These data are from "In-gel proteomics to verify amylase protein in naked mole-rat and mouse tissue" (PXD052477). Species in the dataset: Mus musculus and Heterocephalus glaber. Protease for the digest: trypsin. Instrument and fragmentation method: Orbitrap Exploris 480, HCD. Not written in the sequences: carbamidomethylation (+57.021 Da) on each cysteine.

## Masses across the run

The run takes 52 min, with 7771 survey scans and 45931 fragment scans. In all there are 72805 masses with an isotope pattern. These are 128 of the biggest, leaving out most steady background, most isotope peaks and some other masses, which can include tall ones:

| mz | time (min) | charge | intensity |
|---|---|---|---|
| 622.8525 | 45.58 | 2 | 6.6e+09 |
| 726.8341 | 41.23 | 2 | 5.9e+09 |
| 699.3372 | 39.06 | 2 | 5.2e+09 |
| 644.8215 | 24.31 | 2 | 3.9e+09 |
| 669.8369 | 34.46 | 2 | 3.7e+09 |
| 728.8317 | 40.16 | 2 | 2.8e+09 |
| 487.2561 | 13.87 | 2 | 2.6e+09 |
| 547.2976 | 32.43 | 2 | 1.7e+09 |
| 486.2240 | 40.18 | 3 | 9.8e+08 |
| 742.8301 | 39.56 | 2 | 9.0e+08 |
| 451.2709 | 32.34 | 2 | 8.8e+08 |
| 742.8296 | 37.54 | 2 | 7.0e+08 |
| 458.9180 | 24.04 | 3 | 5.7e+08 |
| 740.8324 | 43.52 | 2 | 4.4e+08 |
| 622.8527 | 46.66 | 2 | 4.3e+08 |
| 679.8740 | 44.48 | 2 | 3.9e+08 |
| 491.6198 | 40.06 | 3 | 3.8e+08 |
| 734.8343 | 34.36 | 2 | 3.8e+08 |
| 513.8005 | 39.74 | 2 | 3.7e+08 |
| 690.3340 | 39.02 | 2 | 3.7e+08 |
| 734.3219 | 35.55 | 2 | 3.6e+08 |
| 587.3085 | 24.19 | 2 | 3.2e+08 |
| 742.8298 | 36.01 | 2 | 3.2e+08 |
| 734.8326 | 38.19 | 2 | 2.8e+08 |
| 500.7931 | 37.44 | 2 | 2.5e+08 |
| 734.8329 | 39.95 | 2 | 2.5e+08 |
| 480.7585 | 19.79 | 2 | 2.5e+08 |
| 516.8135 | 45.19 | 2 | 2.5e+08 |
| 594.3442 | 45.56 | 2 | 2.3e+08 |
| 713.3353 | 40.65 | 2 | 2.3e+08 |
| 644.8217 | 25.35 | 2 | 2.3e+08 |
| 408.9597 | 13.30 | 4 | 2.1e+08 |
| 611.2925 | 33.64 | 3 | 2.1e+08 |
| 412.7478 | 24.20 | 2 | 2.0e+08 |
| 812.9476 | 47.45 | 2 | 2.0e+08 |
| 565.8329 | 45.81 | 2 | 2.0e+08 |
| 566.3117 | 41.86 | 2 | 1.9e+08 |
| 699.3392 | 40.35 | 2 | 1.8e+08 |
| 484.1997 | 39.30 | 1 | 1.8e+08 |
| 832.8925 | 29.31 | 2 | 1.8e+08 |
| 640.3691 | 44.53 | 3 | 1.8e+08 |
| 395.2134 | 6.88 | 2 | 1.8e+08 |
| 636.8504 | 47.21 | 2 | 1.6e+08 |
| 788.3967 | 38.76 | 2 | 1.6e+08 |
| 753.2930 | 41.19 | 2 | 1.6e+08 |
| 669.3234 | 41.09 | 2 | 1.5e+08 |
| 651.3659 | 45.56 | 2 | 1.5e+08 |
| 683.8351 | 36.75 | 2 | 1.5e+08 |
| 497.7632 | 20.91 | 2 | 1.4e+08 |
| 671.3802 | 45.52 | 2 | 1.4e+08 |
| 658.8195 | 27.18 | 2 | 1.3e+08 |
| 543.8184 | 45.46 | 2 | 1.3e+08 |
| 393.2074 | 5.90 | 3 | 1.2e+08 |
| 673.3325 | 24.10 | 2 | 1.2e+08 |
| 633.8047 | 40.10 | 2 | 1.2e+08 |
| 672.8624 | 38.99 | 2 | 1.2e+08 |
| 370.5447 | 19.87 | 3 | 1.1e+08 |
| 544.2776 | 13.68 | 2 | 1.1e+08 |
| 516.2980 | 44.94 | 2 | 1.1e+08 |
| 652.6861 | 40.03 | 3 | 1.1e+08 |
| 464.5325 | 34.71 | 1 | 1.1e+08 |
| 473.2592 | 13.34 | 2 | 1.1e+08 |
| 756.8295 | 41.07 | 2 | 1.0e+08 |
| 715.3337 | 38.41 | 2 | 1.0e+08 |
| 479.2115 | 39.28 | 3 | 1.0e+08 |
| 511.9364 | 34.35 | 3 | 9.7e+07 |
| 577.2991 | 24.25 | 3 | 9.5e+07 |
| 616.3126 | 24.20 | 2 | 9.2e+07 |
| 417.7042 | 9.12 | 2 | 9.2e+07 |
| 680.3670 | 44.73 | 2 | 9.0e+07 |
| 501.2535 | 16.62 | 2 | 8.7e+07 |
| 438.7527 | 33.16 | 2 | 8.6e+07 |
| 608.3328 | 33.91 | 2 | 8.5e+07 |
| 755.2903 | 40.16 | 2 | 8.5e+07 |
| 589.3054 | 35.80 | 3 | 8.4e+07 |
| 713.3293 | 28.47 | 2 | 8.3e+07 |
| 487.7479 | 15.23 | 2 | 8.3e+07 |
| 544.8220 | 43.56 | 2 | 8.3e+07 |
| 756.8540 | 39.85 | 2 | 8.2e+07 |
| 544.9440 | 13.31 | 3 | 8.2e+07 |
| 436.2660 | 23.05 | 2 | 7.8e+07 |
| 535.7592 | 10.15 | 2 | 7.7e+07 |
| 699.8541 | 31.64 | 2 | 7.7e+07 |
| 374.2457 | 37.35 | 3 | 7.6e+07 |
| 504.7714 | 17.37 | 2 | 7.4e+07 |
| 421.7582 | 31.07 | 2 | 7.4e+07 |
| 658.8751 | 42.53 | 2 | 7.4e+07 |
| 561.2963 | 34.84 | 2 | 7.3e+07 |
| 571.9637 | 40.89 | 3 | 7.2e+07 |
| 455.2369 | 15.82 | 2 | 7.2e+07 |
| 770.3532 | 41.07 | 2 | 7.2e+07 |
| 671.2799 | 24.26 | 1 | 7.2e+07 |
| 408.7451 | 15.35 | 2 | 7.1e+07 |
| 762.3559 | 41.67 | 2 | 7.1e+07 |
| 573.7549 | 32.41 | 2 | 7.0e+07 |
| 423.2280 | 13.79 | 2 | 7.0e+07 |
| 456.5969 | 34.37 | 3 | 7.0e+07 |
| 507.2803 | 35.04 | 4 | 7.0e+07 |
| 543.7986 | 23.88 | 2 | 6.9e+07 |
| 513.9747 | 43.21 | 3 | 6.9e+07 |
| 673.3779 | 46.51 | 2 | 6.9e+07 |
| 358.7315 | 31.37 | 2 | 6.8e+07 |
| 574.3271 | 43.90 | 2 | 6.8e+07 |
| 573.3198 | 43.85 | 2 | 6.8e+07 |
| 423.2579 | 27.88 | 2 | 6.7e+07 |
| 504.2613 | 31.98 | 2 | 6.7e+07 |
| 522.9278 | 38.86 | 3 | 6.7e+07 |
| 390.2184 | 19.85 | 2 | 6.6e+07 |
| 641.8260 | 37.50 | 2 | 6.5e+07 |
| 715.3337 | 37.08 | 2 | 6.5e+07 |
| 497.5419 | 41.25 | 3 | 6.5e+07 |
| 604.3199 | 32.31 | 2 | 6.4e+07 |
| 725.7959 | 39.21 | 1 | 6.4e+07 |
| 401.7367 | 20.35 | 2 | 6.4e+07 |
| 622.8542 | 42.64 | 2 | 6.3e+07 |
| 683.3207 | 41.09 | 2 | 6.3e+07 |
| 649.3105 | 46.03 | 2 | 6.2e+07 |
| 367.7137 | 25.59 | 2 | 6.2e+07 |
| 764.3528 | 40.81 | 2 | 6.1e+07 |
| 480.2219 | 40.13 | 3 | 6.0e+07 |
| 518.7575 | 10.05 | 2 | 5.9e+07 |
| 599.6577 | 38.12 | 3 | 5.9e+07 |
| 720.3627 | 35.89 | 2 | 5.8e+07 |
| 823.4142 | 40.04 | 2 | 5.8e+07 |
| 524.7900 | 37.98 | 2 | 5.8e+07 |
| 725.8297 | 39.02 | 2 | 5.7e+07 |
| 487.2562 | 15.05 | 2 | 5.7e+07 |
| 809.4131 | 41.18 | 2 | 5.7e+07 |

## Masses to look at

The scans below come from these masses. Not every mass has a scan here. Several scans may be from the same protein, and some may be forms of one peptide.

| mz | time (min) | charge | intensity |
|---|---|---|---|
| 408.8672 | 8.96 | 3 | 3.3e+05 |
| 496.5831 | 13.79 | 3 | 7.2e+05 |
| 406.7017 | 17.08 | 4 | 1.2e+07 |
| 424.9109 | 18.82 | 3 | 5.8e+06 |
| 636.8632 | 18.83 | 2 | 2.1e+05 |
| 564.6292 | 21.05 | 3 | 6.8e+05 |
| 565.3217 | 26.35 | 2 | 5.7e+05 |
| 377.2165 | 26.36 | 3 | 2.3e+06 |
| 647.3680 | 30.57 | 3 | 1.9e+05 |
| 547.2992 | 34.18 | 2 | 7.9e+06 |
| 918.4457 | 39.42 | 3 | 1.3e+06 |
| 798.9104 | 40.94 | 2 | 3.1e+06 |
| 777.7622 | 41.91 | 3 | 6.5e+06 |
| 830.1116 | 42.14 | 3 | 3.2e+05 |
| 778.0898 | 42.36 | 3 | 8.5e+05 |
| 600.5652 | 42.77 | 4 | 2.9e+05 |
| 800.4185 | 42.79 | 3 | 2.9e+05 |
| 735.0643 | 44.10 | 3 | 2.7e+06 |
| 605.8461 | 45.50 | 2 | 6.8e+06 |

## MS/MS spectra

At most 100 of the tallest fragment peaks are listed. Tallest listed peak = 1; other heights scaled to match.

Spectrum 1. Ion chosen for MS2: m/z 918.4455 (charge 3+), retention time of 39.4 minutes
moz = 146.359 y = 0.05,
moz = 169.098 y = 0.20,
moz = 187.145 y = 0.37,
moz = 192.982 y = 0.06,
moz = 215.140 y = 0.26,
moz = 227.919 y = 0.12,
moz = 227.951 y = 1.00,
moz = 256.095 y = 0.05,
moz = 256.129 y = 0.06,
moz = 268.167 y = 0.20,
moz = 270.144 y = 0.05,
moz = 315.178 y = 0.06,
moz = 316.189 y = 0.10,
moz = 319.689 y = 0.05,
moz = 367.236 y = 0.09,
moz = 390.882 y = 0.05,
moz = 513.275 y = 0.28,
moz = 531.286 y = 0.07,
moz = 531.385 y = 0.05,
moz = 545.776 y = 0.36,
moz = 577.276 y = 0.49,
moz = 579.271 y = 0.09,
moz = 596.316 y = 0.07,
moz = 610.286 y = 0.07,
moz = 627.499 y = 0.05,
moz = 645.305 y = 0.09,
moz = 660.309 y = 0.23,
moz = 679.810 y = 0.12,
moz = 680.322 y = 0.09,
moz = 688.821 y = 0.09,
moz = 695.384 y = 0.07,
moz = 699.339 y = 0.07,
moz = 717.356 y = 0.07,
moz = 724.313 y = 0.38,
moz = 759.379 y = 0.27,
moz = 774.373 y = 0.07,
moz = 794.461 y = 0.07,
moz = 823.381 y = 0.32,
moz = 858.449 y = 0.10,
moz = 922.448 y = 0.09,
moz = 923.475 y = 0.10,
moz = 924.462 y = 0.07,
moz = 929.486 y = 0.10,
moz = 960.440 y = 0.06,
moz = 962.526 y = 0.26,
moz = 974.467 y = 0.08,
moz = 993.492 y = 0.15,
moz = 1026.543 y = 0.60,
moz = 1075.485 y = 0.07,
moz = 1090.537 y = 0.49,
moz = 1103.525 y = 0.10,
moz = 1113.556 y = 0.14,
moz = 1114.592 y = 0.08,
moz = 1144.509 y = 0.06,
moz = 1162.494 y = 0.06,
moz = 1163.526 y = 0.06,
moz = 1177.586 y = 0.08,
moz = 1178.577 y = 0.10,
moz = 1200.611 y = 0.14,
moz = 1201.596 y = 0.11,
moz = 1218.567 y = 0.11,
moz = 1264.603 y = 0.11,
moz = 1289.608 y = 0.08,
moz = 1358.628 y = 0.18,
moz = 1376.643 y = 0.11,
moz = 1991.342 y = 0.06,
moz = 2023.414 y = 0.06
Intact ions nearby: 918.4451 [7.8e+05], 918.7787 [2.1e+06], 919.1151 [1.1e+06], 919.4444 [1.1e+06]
Fragment assignments: PA internal 169.098, a2 187.145, b2 215.140, SPA internal 256.129, PAV internal 268.167, y3-CH4SO 315.178, b3 316.189, PAVV internal 367.236, b5-H2O 513.275, b5 531.286, y10^2 545.776, y5 577.276, b11^2 645.305, b12-H2O^2 679.810, b12^2 688.821, b6-H2O 699.339, b6 717.356, y6 724.313, y15-H2O^2 759.379, y7 823.381, y8-CH4SO 858.449, y8 922.448, y9-CH4SO 929.486, y9 993.492, y10-CH4SO 1026.543, y10 1090.537, b9 1103.525, y11 1177.586, y12-CH4SO 1200.611, b10 1218.567, y12 1264.603, b11 1289.608, b12-H2O 1358.628, b12 1376.643
Assignment: TITSQWKEEDASLSSPAVVM[Oxidation]PTM[Oxidation]GR, probability 0.99

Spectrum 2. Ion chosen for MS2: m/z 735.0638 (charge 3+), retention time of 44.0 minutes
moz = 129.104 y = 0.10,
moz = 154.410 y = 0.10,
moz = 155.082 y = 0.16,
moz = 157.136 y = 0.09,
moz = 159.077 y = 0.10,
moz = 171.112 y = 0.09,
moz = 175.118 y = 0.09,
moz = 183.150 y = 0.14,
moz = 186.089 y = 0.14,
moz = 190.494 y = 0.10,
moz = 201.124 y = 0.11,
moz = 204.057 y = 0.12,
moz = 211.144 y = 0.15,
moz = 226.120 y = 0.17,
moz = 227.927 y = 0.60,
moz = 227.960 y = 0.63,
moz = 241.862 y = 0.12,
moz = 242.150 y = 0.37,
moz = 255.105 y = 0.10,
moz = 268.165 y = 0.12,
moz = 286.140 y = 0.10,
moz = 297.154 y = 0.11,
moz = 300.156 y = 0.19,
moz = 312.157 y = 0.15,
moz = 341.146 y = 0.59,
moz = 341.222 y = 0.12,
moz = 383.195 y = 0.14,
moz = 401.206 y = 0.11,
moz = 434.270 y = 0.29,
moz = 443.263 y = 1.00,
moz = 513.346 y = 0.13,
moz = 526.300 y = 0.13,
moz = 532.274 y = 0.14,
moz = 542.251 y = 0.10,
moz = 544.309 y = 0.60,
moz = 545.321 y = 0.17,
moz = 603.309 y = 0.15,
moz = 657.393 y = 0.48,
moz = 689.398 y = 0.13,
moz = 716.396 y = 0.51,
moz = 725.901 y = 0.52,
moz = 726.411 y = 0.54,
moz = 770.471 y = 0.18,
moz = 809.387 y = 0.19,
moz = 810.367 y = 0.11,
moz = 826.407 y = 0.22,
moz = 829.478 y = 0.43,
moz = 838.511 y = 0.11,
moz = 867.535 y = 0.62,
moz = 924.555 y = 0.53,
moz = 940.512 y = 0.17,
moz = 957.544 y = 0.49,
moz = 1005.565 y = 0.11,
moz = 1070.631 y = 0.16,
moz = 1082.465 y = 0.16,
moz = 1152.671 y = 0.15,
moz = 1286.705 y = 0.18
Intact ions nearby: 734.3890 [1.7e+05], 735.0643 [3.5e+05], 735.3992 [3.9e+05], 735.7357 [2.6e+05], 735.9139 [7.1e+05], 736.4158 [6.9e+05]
Fragment assignments: y1-H2O 129.104, y2-NH3 201.124, PGA internal 226.120, b2 242.150, LGP internal 268.165, DLG internal 286.140, PQA internal 297.154, DQP internal 341.146, b3 341.222, DLGP internal 383.195, y8^2 434.270, y4 443.263, b5 526.300, y5 544.309, y6 657.393, y14^2 689.398, y7 770.471, b8-NH3 809.387, b8 826.407, y8 867.535, y9 924.555, y11 1152.671
Assignment: LQVNAGDQPGADLGPLITPQAK, probability 0.99
Probable co-eluting peptide: LADTLQILAQEGAK, 2+, precursor 735.91. Ions: b3 300.156, b4 401.206, y5 532.274, y6 603.309, y7 716.396, y8 829.478, y9 957.544, y10 1070.631, y12 1286.705

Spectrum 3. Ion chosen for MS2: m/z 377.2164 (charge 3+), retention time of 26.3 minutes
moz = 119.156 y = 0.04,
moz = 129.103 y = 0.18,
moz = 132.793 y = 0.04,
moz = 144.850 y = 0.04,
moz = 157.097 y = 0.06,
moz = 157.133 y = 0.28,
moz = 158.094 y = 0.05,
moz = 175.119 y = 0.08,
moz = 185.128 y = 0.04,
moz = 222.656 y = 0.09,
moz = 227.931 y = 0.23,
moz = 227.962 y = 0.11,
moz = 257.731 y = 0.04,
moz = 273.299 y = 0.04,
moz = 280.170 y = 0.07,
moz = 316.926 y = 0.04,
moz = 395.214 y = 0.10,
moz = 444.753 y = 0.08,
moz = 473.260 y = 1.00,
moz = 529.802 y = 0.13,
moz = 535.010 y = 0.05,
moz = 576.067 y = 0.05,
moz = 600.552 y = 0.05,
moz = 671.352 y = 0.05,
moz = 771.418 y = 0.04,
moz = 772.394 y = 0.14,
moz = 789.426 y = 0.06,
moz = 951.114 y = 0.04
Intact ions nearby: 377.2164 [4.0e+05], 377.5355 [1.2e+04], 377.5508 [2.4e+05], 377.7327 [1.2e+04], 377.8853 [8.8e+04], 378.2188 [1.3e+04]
Fragment assignments: GV-CO internal 129.103, GV internal 157.097, a2 157.133, y1-NH3 158.094, y1 175.119, b2 185.128, y3^2 222.656, y4^2 280.170, y6^2 395.214, y7^2 444.753, y8^2 473.260, y9^2 529.802, y5-NH3 671.352, y6-H2O 771.418, y6-NH3 772.394, y6 789.426
Assignment: ALGVTEDRLR, probability 0.99

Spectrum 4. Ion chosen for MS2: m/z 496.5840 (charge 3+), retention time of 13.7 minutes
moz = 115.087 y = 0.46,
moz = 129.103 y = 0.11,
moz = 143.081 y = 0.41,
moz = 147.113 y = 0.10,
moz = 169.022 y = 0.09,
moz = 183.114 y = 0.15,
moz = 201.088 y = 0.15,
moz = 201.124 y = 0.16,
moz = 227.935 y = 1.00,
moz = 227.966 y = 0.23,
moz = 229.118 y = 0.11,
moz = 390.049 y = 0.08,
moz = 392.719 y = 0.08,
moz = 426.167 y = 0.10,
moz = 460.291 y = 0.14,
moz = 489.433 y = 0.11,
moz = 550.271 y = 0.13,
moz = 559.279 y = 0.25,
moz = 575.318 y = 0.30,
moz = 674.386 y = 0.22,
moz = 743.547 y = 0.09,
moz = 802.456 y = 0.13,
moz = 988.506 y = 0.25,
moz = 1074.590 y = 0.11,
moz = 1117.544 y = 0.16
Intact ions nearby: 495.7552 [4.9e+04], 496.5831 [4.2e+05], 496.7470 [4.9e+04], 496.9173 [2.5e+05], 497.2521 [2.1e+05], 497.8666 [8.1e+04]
Fragment assignments: a2 115.087, y1-H2O 129.103, b2 143.081, y1 147.113, AE internal 201.088, y2-NH3 201.124, EV internal 229.118, y7-H2O^2 392.719, y4 460.291, y10-H2O^2 550.271, y10^2 559.279, y5 575.318, y6 674.386, y7 802.456, y9 988.506, y10 1117.544
Assignment: AAEVEGEQVDNKAK, probability 0.99

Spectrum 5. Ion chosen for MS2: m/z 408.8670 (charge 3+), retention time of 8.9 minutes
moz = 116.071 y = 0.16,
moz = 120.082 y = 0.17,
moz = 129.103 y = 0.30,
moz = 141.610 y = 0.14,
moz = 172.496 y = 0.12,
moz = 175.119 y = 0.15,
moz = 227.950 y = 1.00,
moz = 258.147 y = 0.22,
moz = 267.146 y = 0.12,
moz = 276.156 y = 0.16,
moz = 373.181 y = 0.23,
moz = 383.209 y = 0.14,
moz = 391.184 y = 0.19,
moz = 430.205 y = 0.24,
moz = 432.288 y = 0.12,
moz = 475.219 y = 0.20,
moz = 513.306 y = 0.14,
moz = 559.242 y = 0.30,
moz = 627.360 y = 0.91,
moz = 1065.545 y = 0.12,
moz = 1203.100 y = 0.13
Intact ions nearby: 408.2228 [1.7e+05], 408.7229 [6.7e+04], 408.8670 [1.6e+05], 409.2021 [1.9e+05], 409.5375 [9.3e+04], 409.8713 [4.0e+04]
Fragment assignments: imm(F) 120.082, y1-H2O 129.103, y2-H2O 258.147, y2 276.156, b3 373.181, y3 391.184, b4 430.205, b8^2 475.219, b5 559.242
Assignment: RTDGEFKDEK, probability 0.99

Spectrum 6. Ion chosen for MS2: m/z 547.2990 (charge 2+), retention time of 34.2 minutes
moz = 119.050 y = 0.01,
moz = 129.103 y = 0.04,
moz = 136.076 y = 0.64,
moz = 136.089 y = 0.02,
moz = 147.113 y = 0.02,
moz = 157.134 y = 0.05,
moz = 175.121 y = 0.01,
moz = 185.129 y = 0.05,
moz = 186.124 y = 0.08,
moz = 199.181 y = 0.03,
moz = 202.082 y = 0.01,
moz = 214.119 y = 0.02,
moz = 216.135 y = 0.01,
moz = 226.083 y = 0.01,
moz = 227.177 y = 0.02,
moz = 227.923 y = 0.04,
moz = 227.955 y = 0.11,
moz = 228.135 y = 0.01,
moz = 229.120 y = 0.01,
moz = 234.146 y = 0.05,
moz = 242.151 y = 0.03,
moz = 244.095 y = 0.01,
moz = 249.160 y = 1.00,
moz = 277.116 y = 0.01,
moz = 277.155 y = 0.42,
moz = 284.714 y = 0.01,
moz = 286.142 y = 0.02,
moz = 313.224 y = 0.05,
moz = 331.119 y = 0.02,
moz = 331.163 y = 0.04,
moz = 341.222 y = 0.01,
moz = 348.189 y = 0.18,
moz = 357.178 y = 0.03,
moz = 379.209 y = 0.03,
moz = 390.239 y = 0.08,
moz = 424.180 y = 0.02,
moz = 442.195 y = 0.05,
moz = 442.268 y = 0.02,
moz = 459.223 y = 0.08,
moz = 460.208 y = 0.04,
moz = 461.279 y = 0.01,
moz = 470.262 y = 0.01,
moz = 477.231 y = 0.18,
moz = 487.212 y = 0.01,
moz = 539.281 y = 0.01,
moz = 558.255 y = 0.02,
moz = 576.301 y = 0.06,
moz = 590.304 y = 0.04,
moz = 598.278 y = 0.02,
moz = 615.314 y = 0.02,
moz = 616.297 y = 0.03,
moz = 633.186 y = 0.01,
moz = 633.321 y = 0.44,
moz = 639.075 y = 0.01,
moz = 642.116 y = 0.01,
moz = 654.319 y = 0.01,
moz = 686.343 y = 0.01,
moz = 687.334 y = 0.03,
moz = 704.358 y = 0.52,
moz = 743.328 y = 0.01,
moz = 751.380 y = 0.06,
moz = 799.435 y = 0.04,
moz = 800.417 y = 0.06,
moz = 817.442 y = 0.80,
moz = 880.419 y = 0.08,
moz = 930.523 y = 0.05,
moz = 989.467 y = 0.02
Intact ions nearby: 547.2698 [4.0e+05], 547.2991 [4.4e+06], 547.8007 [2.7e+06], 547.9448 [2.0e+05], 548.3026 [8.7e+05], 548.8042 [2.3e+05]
Fragment assignments: no ion series assigned
Assignment: none found

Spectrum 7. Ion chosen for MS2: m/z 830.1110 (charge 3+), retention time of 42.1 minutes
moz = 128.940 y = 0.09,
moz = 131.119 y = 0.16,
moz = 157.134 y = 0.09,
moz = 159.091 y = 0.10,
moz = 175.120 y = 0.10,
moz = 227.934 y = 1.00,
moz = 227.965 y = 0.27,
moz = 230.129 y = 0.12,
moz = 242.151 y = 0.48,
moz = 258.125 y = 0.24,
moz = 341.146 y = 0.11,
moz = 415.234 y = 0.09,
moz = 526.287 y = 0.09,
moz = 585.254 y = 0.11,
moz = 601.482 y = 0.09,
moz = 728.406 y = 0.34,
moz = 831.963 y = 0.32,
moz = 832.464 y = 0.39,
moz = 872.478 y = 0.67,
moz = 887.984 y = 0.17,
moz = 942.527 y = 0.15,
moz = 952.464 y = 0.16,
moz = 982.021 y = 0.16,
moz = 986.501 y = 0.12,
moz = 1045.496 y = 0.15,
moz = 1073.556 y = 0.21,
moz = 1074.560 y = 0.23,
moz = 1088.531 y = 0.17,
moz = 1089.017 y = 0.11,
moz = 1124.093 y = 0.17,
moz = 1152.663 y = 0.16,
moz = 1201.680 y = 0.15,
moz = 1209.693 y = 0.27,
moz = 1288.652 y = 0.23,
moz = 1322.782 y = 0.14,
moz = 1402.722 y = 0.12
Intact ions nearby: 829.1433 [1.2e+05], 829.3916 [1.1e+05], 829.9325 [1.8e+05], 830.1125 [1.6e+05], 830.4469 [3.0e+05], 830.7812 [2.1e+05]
Compared with scan 2, this peptide measures about 285.14 Da heavier. Recurring here: scan 2's b2. Shifted by that mass, divided by the ion's charge: scan 2's y4 to 728.406 (y6 here), y6 to 942.527 (y8 here), y8 to 1152.663 (y10 here), y9 to 1209.693 (y11 here), y14^2 to 831.963 (y16^2 here).
Fragment assignments: y1 175.120, b2 242.151, DQP internal 341.146, y7^2 415.234, y6 728.406, y16^2 831.963, y16^2 M+1 832.464, y8 942.527, y19^2 982.021, y21^2 1074.560, y22^2 1124.093, y10 1152.663, y11 1209.693, y12 1322.782
Assignment: LQVNAGDQPGADLGPLITPQAKER, probability 0.90

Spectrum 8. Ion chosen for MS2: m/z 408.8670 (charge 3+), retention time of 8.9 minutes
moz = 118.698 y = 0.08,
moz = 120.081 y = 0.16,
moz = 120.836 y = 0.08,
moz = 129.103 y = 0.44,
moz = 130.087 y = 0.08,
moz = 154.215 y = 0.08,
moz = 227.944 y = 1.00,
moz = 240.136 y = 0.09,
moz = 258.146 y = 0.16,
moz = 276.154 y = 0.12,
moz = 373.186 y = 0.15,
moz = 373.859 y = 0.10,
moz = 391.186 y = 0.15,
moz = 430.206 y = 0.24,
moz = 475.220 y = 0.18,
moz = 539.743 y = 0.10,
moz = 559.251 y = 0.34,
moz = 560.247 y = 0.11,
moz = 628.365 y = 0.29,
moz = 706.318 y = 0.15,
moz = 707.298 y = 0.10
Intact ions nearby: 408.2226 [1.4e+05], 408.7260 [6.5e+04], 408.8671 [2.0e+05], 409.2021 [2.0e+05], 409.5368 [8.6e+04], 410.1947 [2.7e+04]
The same precursor as scan 5 and at about the same time. Recurring here: that scan's b3, b4, b5, b8^2, y2 and y3.
Fragment assignments: imm(F) 120.081, y1-H2O 129.103, y1-NH3 130.087, y2-H2O 258.146, y2 276.154, b3 373.186, y3 391.186, b4 430.206, b8^2 475.220, b9^2 539.743, b5 559.251, b6 706.318
Assignment: RTDGEFKDEK, probability 0.99

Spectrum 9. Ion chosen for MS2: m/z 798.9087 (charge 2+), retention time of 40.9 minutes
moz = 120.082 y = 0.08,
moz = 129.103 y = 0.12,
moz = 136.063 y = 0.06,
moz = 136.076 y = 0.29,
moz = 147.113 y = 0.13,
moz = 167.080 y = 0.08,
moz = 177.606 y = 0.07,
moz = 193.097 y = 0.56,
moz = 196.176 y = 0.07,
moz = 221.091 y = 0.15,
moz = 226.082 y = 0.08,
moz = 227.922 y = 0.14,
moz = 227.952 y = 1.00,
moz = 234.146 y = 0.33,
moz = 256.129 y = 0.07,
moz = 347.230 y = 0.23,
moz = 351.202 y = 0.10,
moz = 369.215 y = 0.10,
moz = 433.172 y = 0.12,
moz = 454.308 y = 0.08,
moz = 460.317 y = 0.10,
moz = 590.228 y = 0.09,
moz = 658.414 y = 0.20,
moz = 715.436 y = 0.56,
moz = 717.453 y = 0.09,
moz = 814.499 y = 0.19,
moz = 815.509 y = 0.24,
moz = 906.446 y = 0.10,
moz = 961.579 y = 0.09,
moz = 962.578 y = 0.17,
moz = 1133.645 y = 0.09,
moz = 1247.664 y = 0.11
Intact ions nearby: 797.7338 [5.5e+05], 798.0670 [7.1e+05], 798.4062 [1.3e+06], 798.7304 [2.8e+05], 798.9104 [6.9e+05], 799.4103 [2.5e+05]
Fragment assignments: imm(F) 120.082, y1-H2O 129.103, imm(Y) 136.076, y1 147.113, a2 193.097, b2 221.091, y2 234.146, GPT internal 256.129, y3 347.230, GPTI internal 369.215, y4 460.317, y6 658.414, y7 715.436, y8 814.499, y8 M+1 815.509, y9 961.579, y9 M+1 962.578
Assignment: GYENGNFVGPTIISK as its M+1 isotope, probability 0.55; else GYEN[Deamidated]GNFVGPTIISK, probability 0.35
Deamidation and a 13C precursor both add about 1 Da.

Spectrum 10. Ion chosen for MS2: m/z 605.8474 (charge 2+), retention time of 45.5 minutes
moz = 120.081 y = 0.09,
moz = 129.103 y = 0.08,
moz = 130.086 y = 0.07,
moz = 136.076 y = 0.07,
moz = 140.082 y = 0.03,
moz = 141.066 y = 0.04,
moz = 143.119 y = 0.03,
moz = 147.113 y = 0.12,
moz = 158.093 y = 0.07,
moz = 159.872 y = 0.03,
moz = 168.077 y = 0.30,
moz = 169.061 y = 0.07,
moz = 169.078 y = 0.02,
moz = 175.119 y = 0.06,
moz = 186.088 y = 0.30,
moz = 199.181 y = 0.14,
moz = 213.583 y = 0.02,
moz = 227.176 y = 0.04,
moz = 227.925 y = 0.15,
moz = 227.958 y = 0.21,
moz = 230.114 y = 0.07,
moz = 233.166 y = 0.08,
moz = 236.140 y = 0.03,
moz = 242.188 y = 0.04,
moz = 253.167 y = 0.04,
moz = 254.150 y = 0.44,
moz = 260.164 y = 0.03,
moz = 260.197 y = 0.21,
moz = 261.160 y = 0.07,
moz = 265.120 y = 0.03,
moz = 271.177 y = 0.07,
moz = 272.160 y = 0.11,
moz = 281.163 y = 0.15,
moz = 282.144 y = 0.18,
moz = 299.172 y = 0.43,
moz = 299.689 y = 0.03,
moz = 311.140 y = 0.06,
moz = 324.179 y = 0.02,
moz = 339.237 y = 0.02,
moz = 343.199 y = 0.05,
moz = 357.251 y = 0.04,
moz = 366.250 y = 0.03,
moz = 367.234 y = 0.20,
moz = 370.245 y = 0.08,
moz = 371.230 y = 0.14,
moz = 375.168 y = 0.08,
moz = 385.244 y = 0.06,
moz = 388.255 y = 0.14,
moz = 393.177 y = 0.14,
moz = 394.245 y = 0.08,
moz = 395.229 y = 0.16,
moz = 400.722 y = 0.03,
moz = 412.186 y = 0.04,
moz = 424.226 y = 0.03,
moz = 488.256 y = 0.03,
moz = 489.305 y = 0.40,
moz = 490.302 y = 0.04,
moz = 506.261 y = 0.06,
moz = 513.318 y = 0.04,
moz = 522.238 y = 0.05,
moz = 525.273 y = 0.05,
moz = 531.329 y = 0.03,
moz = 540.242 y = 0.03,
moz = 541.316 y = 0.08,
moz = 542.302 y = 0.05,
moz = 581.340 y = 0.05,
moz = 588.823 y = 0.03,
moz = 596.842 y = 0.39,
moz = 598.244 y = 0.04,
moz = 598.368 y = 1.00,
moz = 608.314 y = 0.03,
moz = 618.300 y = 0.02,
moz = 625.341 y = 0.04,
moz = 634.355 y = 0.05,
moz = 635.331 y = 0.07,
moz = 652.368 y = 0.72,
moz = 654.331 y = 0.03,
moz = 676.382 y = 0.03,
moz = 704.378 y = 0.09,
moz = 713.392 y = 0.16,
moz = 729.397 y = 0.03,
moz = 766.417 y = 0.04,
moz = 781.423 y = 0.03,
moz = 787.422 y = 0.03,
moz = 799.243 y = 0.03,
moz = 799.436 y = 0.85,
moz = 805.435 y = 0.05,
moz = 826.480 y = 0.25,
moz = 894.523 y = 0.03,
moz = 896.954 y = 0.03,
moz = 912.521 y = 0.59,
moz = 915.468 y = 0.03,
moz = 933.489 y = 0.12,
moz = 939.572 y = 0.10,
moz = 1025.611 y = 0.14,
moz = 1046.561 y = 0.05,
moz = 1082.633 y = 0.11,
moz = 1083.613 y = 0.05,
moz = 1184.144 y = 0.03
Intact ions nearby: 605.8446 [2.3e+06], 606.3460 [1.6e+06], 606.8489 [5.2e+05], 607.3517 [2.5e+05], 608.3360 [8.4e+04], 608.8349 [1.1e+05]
Fragment assignments: imm(F) 120.081, y1-H2O 129.103, y1-NH3 130.086, imm(Y) 136.076, y1 147.113, a2 158.093, b2-H2O 168.077, b2-NH3 169.061, b2 186.088, IL-CO internal 199.181, IL internal 227.176, TQ internal 230.114, LF-CO internal 233.166, y2-H2O 242.188, y2 260.197, LF internal 261.160, YT internal 265.120, a3 271.177, b3-H2O 281.163, b3-NH3 282.144, b3 299.172, FY internal 311.140, TQL internal 343.199, y3-H2O 370.245, y3-NH3 371.230, YTQ-H2O internal 375.168, y3 388.255, YTQ internal 393.177, b4-H2O 394.245, b4-NH3 395.229, FYT internal 412.186, LFY internal 424.226, y4 489.305, YTQL internal 506.261, LFYT internal 525.273, b5-H2O 541.316, b5-NH3 542.302, precursor-H2O^2 596.842, y5-H2O 634.355, y5 652.368, b6-H2O 704.378, y6-H2O 781.423, y6 799.436, y7 912.521, b8-H2O 933.489, y8 1025.611, b9-H2O 1046.561, y9 1082.633
Assignment: QGILFYTQLK, probability 0.99

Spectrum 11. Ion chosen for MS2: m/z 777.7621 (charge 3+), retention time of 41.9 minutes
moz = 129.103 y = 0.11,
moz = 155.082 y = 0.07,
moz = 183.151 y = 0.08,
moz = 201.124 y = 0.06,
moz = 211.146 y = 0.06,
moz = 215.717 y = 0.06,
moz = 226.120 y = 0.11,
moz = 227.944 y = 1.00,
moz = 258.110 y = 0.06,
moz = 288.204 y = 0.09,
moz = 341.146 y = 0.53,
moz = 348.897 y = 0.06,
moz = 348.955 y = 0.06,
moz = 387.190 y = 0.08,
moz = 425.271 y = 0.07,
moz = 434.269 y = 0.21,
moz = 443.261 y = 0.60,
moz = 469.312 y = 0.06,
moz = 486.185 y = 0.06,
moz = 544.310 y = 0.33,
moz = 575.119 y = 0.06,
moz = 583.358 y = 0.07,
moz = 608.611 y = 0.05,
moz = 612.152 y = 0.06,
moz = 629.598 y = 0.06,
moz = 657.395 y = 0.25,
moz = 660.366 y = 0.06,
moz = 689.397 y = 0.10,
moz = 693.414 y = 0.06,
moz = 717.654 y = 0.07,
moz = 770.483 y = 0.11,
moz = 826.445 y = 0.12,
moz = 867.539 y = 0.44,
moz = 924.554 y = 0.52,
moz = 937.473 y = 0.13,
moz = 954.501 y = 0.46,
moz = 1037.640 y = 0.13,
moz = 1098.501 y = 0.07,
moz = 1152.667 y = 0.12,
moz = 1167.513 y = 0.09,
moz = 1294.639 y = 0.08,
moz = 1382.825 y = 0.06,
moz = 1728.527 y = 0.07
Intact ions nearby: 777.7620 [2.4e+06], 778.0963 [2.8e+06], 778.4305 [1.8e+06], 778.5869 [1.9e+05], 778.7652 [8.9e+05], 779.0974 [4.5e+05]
Against scan 2, the neutral mass is about 128.09 Da heavier. Recurring here: that scan's y5, y6, y7, y8, y8^2, y9, y11 and y14^2. Moved by the same mass: scan 2's b3 to 469.312 (b4 here), b8 to 954.501 (b9 here).
Fragment assignments: y1-H2O 129.103, PG internal 155.082, PL-CO internal 183.151, y2-NH3 201.124, PL internal 211.146, QP internal 226.120, DQP internal 341.146, y8^2 434.269, y4 443.261, b4 469.312, y5 544.310, b5 583.358, y6 657.395, y14^2 689.397, b7-H2O 693.414, y7 770.483, b8 826.445, y8 867.539, y9 924.554, b9-NH3 937.473, b9 954.501, y10 1037.640, y11 1152.667, b13 1294.639
Assignment: KLQVNAGDQPGADLGPLITPQAK, probability 0.99

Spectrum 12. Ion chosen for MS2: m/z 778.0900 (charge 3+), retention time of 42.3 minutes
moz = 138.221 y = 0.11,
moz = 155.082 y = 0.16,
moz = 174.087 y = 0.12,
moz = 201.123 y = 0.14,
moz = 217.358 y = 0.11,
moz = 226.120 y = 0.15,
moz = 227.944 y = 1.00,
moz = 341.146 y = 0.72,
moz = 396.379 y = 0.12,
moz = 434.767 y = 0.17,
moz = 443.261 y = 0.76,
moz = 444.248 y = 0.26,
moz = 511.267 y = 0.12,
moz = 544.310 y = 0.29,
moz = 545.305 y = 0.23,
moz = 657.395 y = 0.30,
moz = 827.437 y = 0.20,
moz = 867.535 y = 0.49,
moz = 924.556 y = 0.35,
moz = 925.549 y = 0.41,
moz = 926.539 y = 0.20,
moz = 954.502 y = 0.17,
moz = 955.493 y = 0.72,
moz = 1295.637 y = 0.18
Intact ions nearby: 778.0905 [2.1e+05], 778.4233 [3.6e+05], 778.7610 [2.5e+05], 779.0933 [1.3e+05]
Compared with scan 11, this peptide measures about 0.98 Da heavier. Recurring here: scan 11's y4, y5, y6, y8 and y9. Moved by the same mass: that scan's b8 to 827.437, b9 to 955.493, b13 to 1295.637.
Fragment assignments: PG internal 155.082, y2-NH3 201.123, QP internal 226.120, DQP internal 341.146, y4 443.261, y5 544.310, y6 657.395, b8 827.437, y8 867.535, y9 924.556, b9 955.493, b13 1295.637
Assignment: KLQVN[Deamidated]AGDQPGADLGPLITPQAK, probability 0.50; else KLQ[Deamidated]VNAGDQPGADLGPLITPQAK, probability 0.35
Same sequence; the site is what is uncertain.

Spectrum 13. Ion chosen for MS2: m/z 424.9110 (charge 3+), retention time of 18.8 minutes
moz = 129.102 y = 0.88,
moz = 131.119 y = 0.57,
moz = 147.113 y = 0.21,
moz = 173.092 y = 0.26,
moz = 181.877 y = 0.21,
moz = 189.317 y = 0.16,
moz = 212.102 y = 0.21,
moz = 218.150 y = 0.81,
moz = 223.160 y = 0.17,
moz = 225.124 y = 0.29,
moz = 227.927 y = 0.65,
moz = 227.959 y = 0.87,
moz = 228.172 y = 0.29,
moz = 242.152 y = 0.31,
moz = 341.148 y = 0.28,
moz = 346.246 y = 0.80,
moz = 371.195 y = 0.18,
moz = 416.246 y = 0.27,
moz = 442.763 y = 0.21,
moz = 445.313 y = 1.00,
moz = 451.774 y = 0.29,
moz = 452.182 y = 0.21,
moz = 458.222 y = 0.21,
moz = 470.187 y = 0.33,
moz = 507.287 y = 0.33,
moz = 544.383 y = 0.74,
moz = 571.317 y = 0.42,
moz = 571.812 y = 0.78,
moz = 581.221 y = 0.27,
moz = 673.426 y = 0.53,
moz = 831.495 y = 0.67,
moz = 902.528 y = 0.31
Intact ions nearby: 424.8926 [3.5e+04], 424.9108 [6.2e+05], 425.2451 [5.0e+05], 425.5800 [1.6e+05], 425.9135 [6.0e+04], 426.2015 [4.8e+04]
Fragment assignments: y1-H2O 129.102, y1 147.113, y2 218.150, y4^2 223.160, b2-NH3 225.124, VK internal 228.172, b2 242.152, y3 346.246, b3 371.195, y8^2 416.246, y9-H2O^2 442.763, y4 445.313, y9^2 451.774, y10-H2O^2 507.287, y5 544.383, y11-H2O^2 571.317, y11-NH3^2 571.812, y6 673.426, y8 831.495, y9 902.528
Assignment: IQEAGTEVVKAK, probability 0.99

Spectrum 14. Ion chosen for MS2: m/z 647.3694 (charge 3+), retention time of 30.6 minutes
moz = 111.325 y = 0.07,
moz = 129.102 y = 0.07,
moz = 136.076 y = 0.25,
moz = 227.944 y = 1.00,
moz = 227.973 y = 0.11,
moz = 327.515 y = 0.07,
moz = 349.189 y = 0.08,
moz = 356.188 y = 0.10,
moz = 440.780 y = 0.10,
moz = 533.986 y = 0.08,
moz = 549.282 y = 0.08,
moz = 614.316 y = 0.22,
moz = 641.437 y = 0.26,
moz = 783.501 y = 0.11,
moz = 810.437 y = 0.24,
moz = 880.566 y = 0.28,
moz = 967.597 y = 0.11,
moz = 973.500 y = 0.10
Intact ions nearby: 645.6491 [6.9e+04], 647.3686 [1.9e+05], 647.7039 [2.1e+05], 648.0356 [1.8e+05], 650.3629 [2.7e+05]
Fragment assignments: y1-H2O 129.102, imm(Y) 136.076, b7^2 356.188, y9^2 440.780, b6 614.316, y6 641.437, b8 810.437, y9 880.566, y10 967.597, b9 973.500
Assignment: KLEEGGPVYSPAAPVAVKK, probability 0.90

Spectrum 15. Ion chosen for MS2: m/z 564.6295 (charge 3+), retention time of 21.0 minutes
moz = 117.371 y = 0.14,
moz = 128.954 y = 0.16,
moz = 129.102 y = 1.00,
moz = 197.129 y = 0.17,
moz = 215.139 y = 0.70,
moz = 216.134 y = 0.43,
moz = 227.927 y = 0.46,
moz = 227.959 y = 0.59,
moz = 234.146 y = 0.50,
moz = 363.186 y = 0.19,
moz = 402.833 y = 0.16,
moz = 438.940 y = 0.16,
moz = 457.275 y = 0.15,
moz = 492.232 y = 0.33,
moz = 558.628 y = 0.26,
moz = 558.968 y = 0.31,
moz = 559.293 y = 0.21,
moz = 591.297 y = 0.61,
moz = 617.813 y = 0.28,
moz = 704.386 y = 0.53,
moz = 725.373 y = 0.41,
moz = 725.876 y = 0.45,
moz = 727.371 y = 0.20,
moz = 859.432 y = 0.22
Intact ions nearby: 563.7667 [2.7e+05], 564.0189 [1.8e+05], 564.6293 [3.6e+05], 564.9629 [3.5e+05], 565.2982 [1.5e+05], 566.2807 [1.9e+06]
Fragment assignments: y1-H2O 129.102, a2 215.139, y2-H2O 216.134, y2 234.146, y3 363.186, y4 492.232, precursor-H2O^3 558.628, precursor-H2O^3 M+1 558.968, y5 591.297, y11^2 617.813, y6 704.386, y13^2 725.373, y13^2 M+1 725.876, b7-H2O 727.371
Assignment: ELSKTGEDKLVEESK, probability 0.99

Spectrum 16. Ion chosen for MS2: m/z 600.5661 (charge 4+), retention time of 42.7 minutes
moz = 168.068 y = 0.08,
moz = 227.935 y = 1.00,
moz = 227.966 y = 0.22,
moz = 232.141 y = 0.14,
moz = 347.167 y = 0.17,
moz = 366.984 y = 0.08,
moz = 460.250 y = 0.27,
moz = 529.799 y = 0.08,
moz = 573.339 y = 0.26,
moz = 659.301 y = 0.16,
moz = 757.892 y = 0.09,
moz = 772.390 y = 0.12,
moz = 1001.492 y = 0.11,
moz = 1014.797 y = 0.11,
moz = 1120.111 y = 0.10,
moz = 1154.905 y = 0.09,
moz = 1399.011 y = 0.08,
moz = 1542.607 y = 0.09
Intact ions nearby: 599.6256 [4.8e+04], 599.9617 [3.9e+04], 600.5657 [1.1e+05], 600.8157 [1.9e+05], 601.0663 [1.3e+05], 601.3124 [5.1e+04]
Fragment assignments: y2 232.141, y3 347.167, y4 460.250, y5 573.339, b5 659.301, y15^2 757.892, b6 772.390
Assignment: ERVCNLIDSGPKEGASILLDGR, probability 0.90

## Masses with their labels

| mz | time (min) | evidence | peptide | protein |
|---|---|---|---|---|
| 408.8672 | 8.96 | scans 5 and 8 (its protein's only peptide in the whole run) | RTDGEFKDEK | Regulator of nonsense transcripts 3B (G5BU73) (rests on one peptide) |
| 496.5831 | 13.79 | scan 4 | AAEVEGEQVDNKAK | LETM1 |
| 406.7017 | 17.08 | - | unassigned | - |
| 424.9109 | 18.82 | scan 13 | IQEAGTEVVKAK | Mdh2 |
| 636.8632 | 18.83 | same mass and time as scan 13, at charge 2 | IQEAGTEVVKAK | Mdh2 |
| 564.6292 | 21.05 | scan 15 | ELSKTGEDKLVEESK | LETM1 |
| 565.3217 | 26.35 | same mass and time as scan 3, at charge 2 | ALGVTEDRLR | LETM1 |
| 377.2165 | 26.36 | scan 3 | ALGVTEDRLR | LETM1 |
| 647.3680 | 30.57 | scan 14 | KLEEGGPVYSPAAPVAVKK | LETM1 |
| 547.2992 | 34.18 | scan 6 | unassigned | - |
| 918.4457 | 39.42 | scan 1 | TITSQWKEEDASLSSPAVVM[Oxidation]PTM[Oxidation]GR | Aldh6a1 |
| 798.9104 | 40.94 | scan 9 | GYENGNFVGPTIISK as its M+1 isotope (uncertain) | Aldh6a1 |
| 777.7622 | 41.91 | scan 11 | KLQVNAGDQPGADLGPLITPQAK | Aldh6a1 |
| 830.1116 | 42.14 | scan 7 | LQVNAGDQPGADLGPLITPQAKER | Aldh6a1 |
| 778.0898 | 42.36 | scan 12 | KLQVN[Deamidated]AGDQPGADLGPLITPQAK (site uncertain) | Aldh6a1 |
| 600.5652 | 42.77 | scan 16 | ERVCNLIDSGPKEGASILLDGR | Aldh6a1 |
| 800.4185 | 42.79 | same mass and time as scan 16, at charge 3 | ERVCNLIDSGPKEGASILLDGR | Aldh6a1 |
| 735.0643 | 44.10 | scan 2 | LQVNAGDQPGADLGPLITPQAK | Aldh6a1 |
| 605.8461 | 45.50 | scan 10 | QGILFYTQLK | Aldh6a1 |

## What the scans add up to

- Scans 1, 2, 7, 9, 10, 11, 12 and 16: 7 peptides of Methylmalonate-semialdehyde/malonate-semialdehyde dehydrogenase [acylating], mitochondrial (Aldh6a1, A0AAX6NUR8, Heterocephalus glaber). These scans cover residues 340-384, 390-404 and 499-533 of its 533 residues.
- Scans 3, 4, 14 and 15: 4 peptides of Mitochondrial proton/calcium exchanger protein (LETM1, A0A0P6J8A7, Heterocephalus glaber). These scans cover residues 132-150, 385-394, 451-464 and 591-605 of its 741 residues.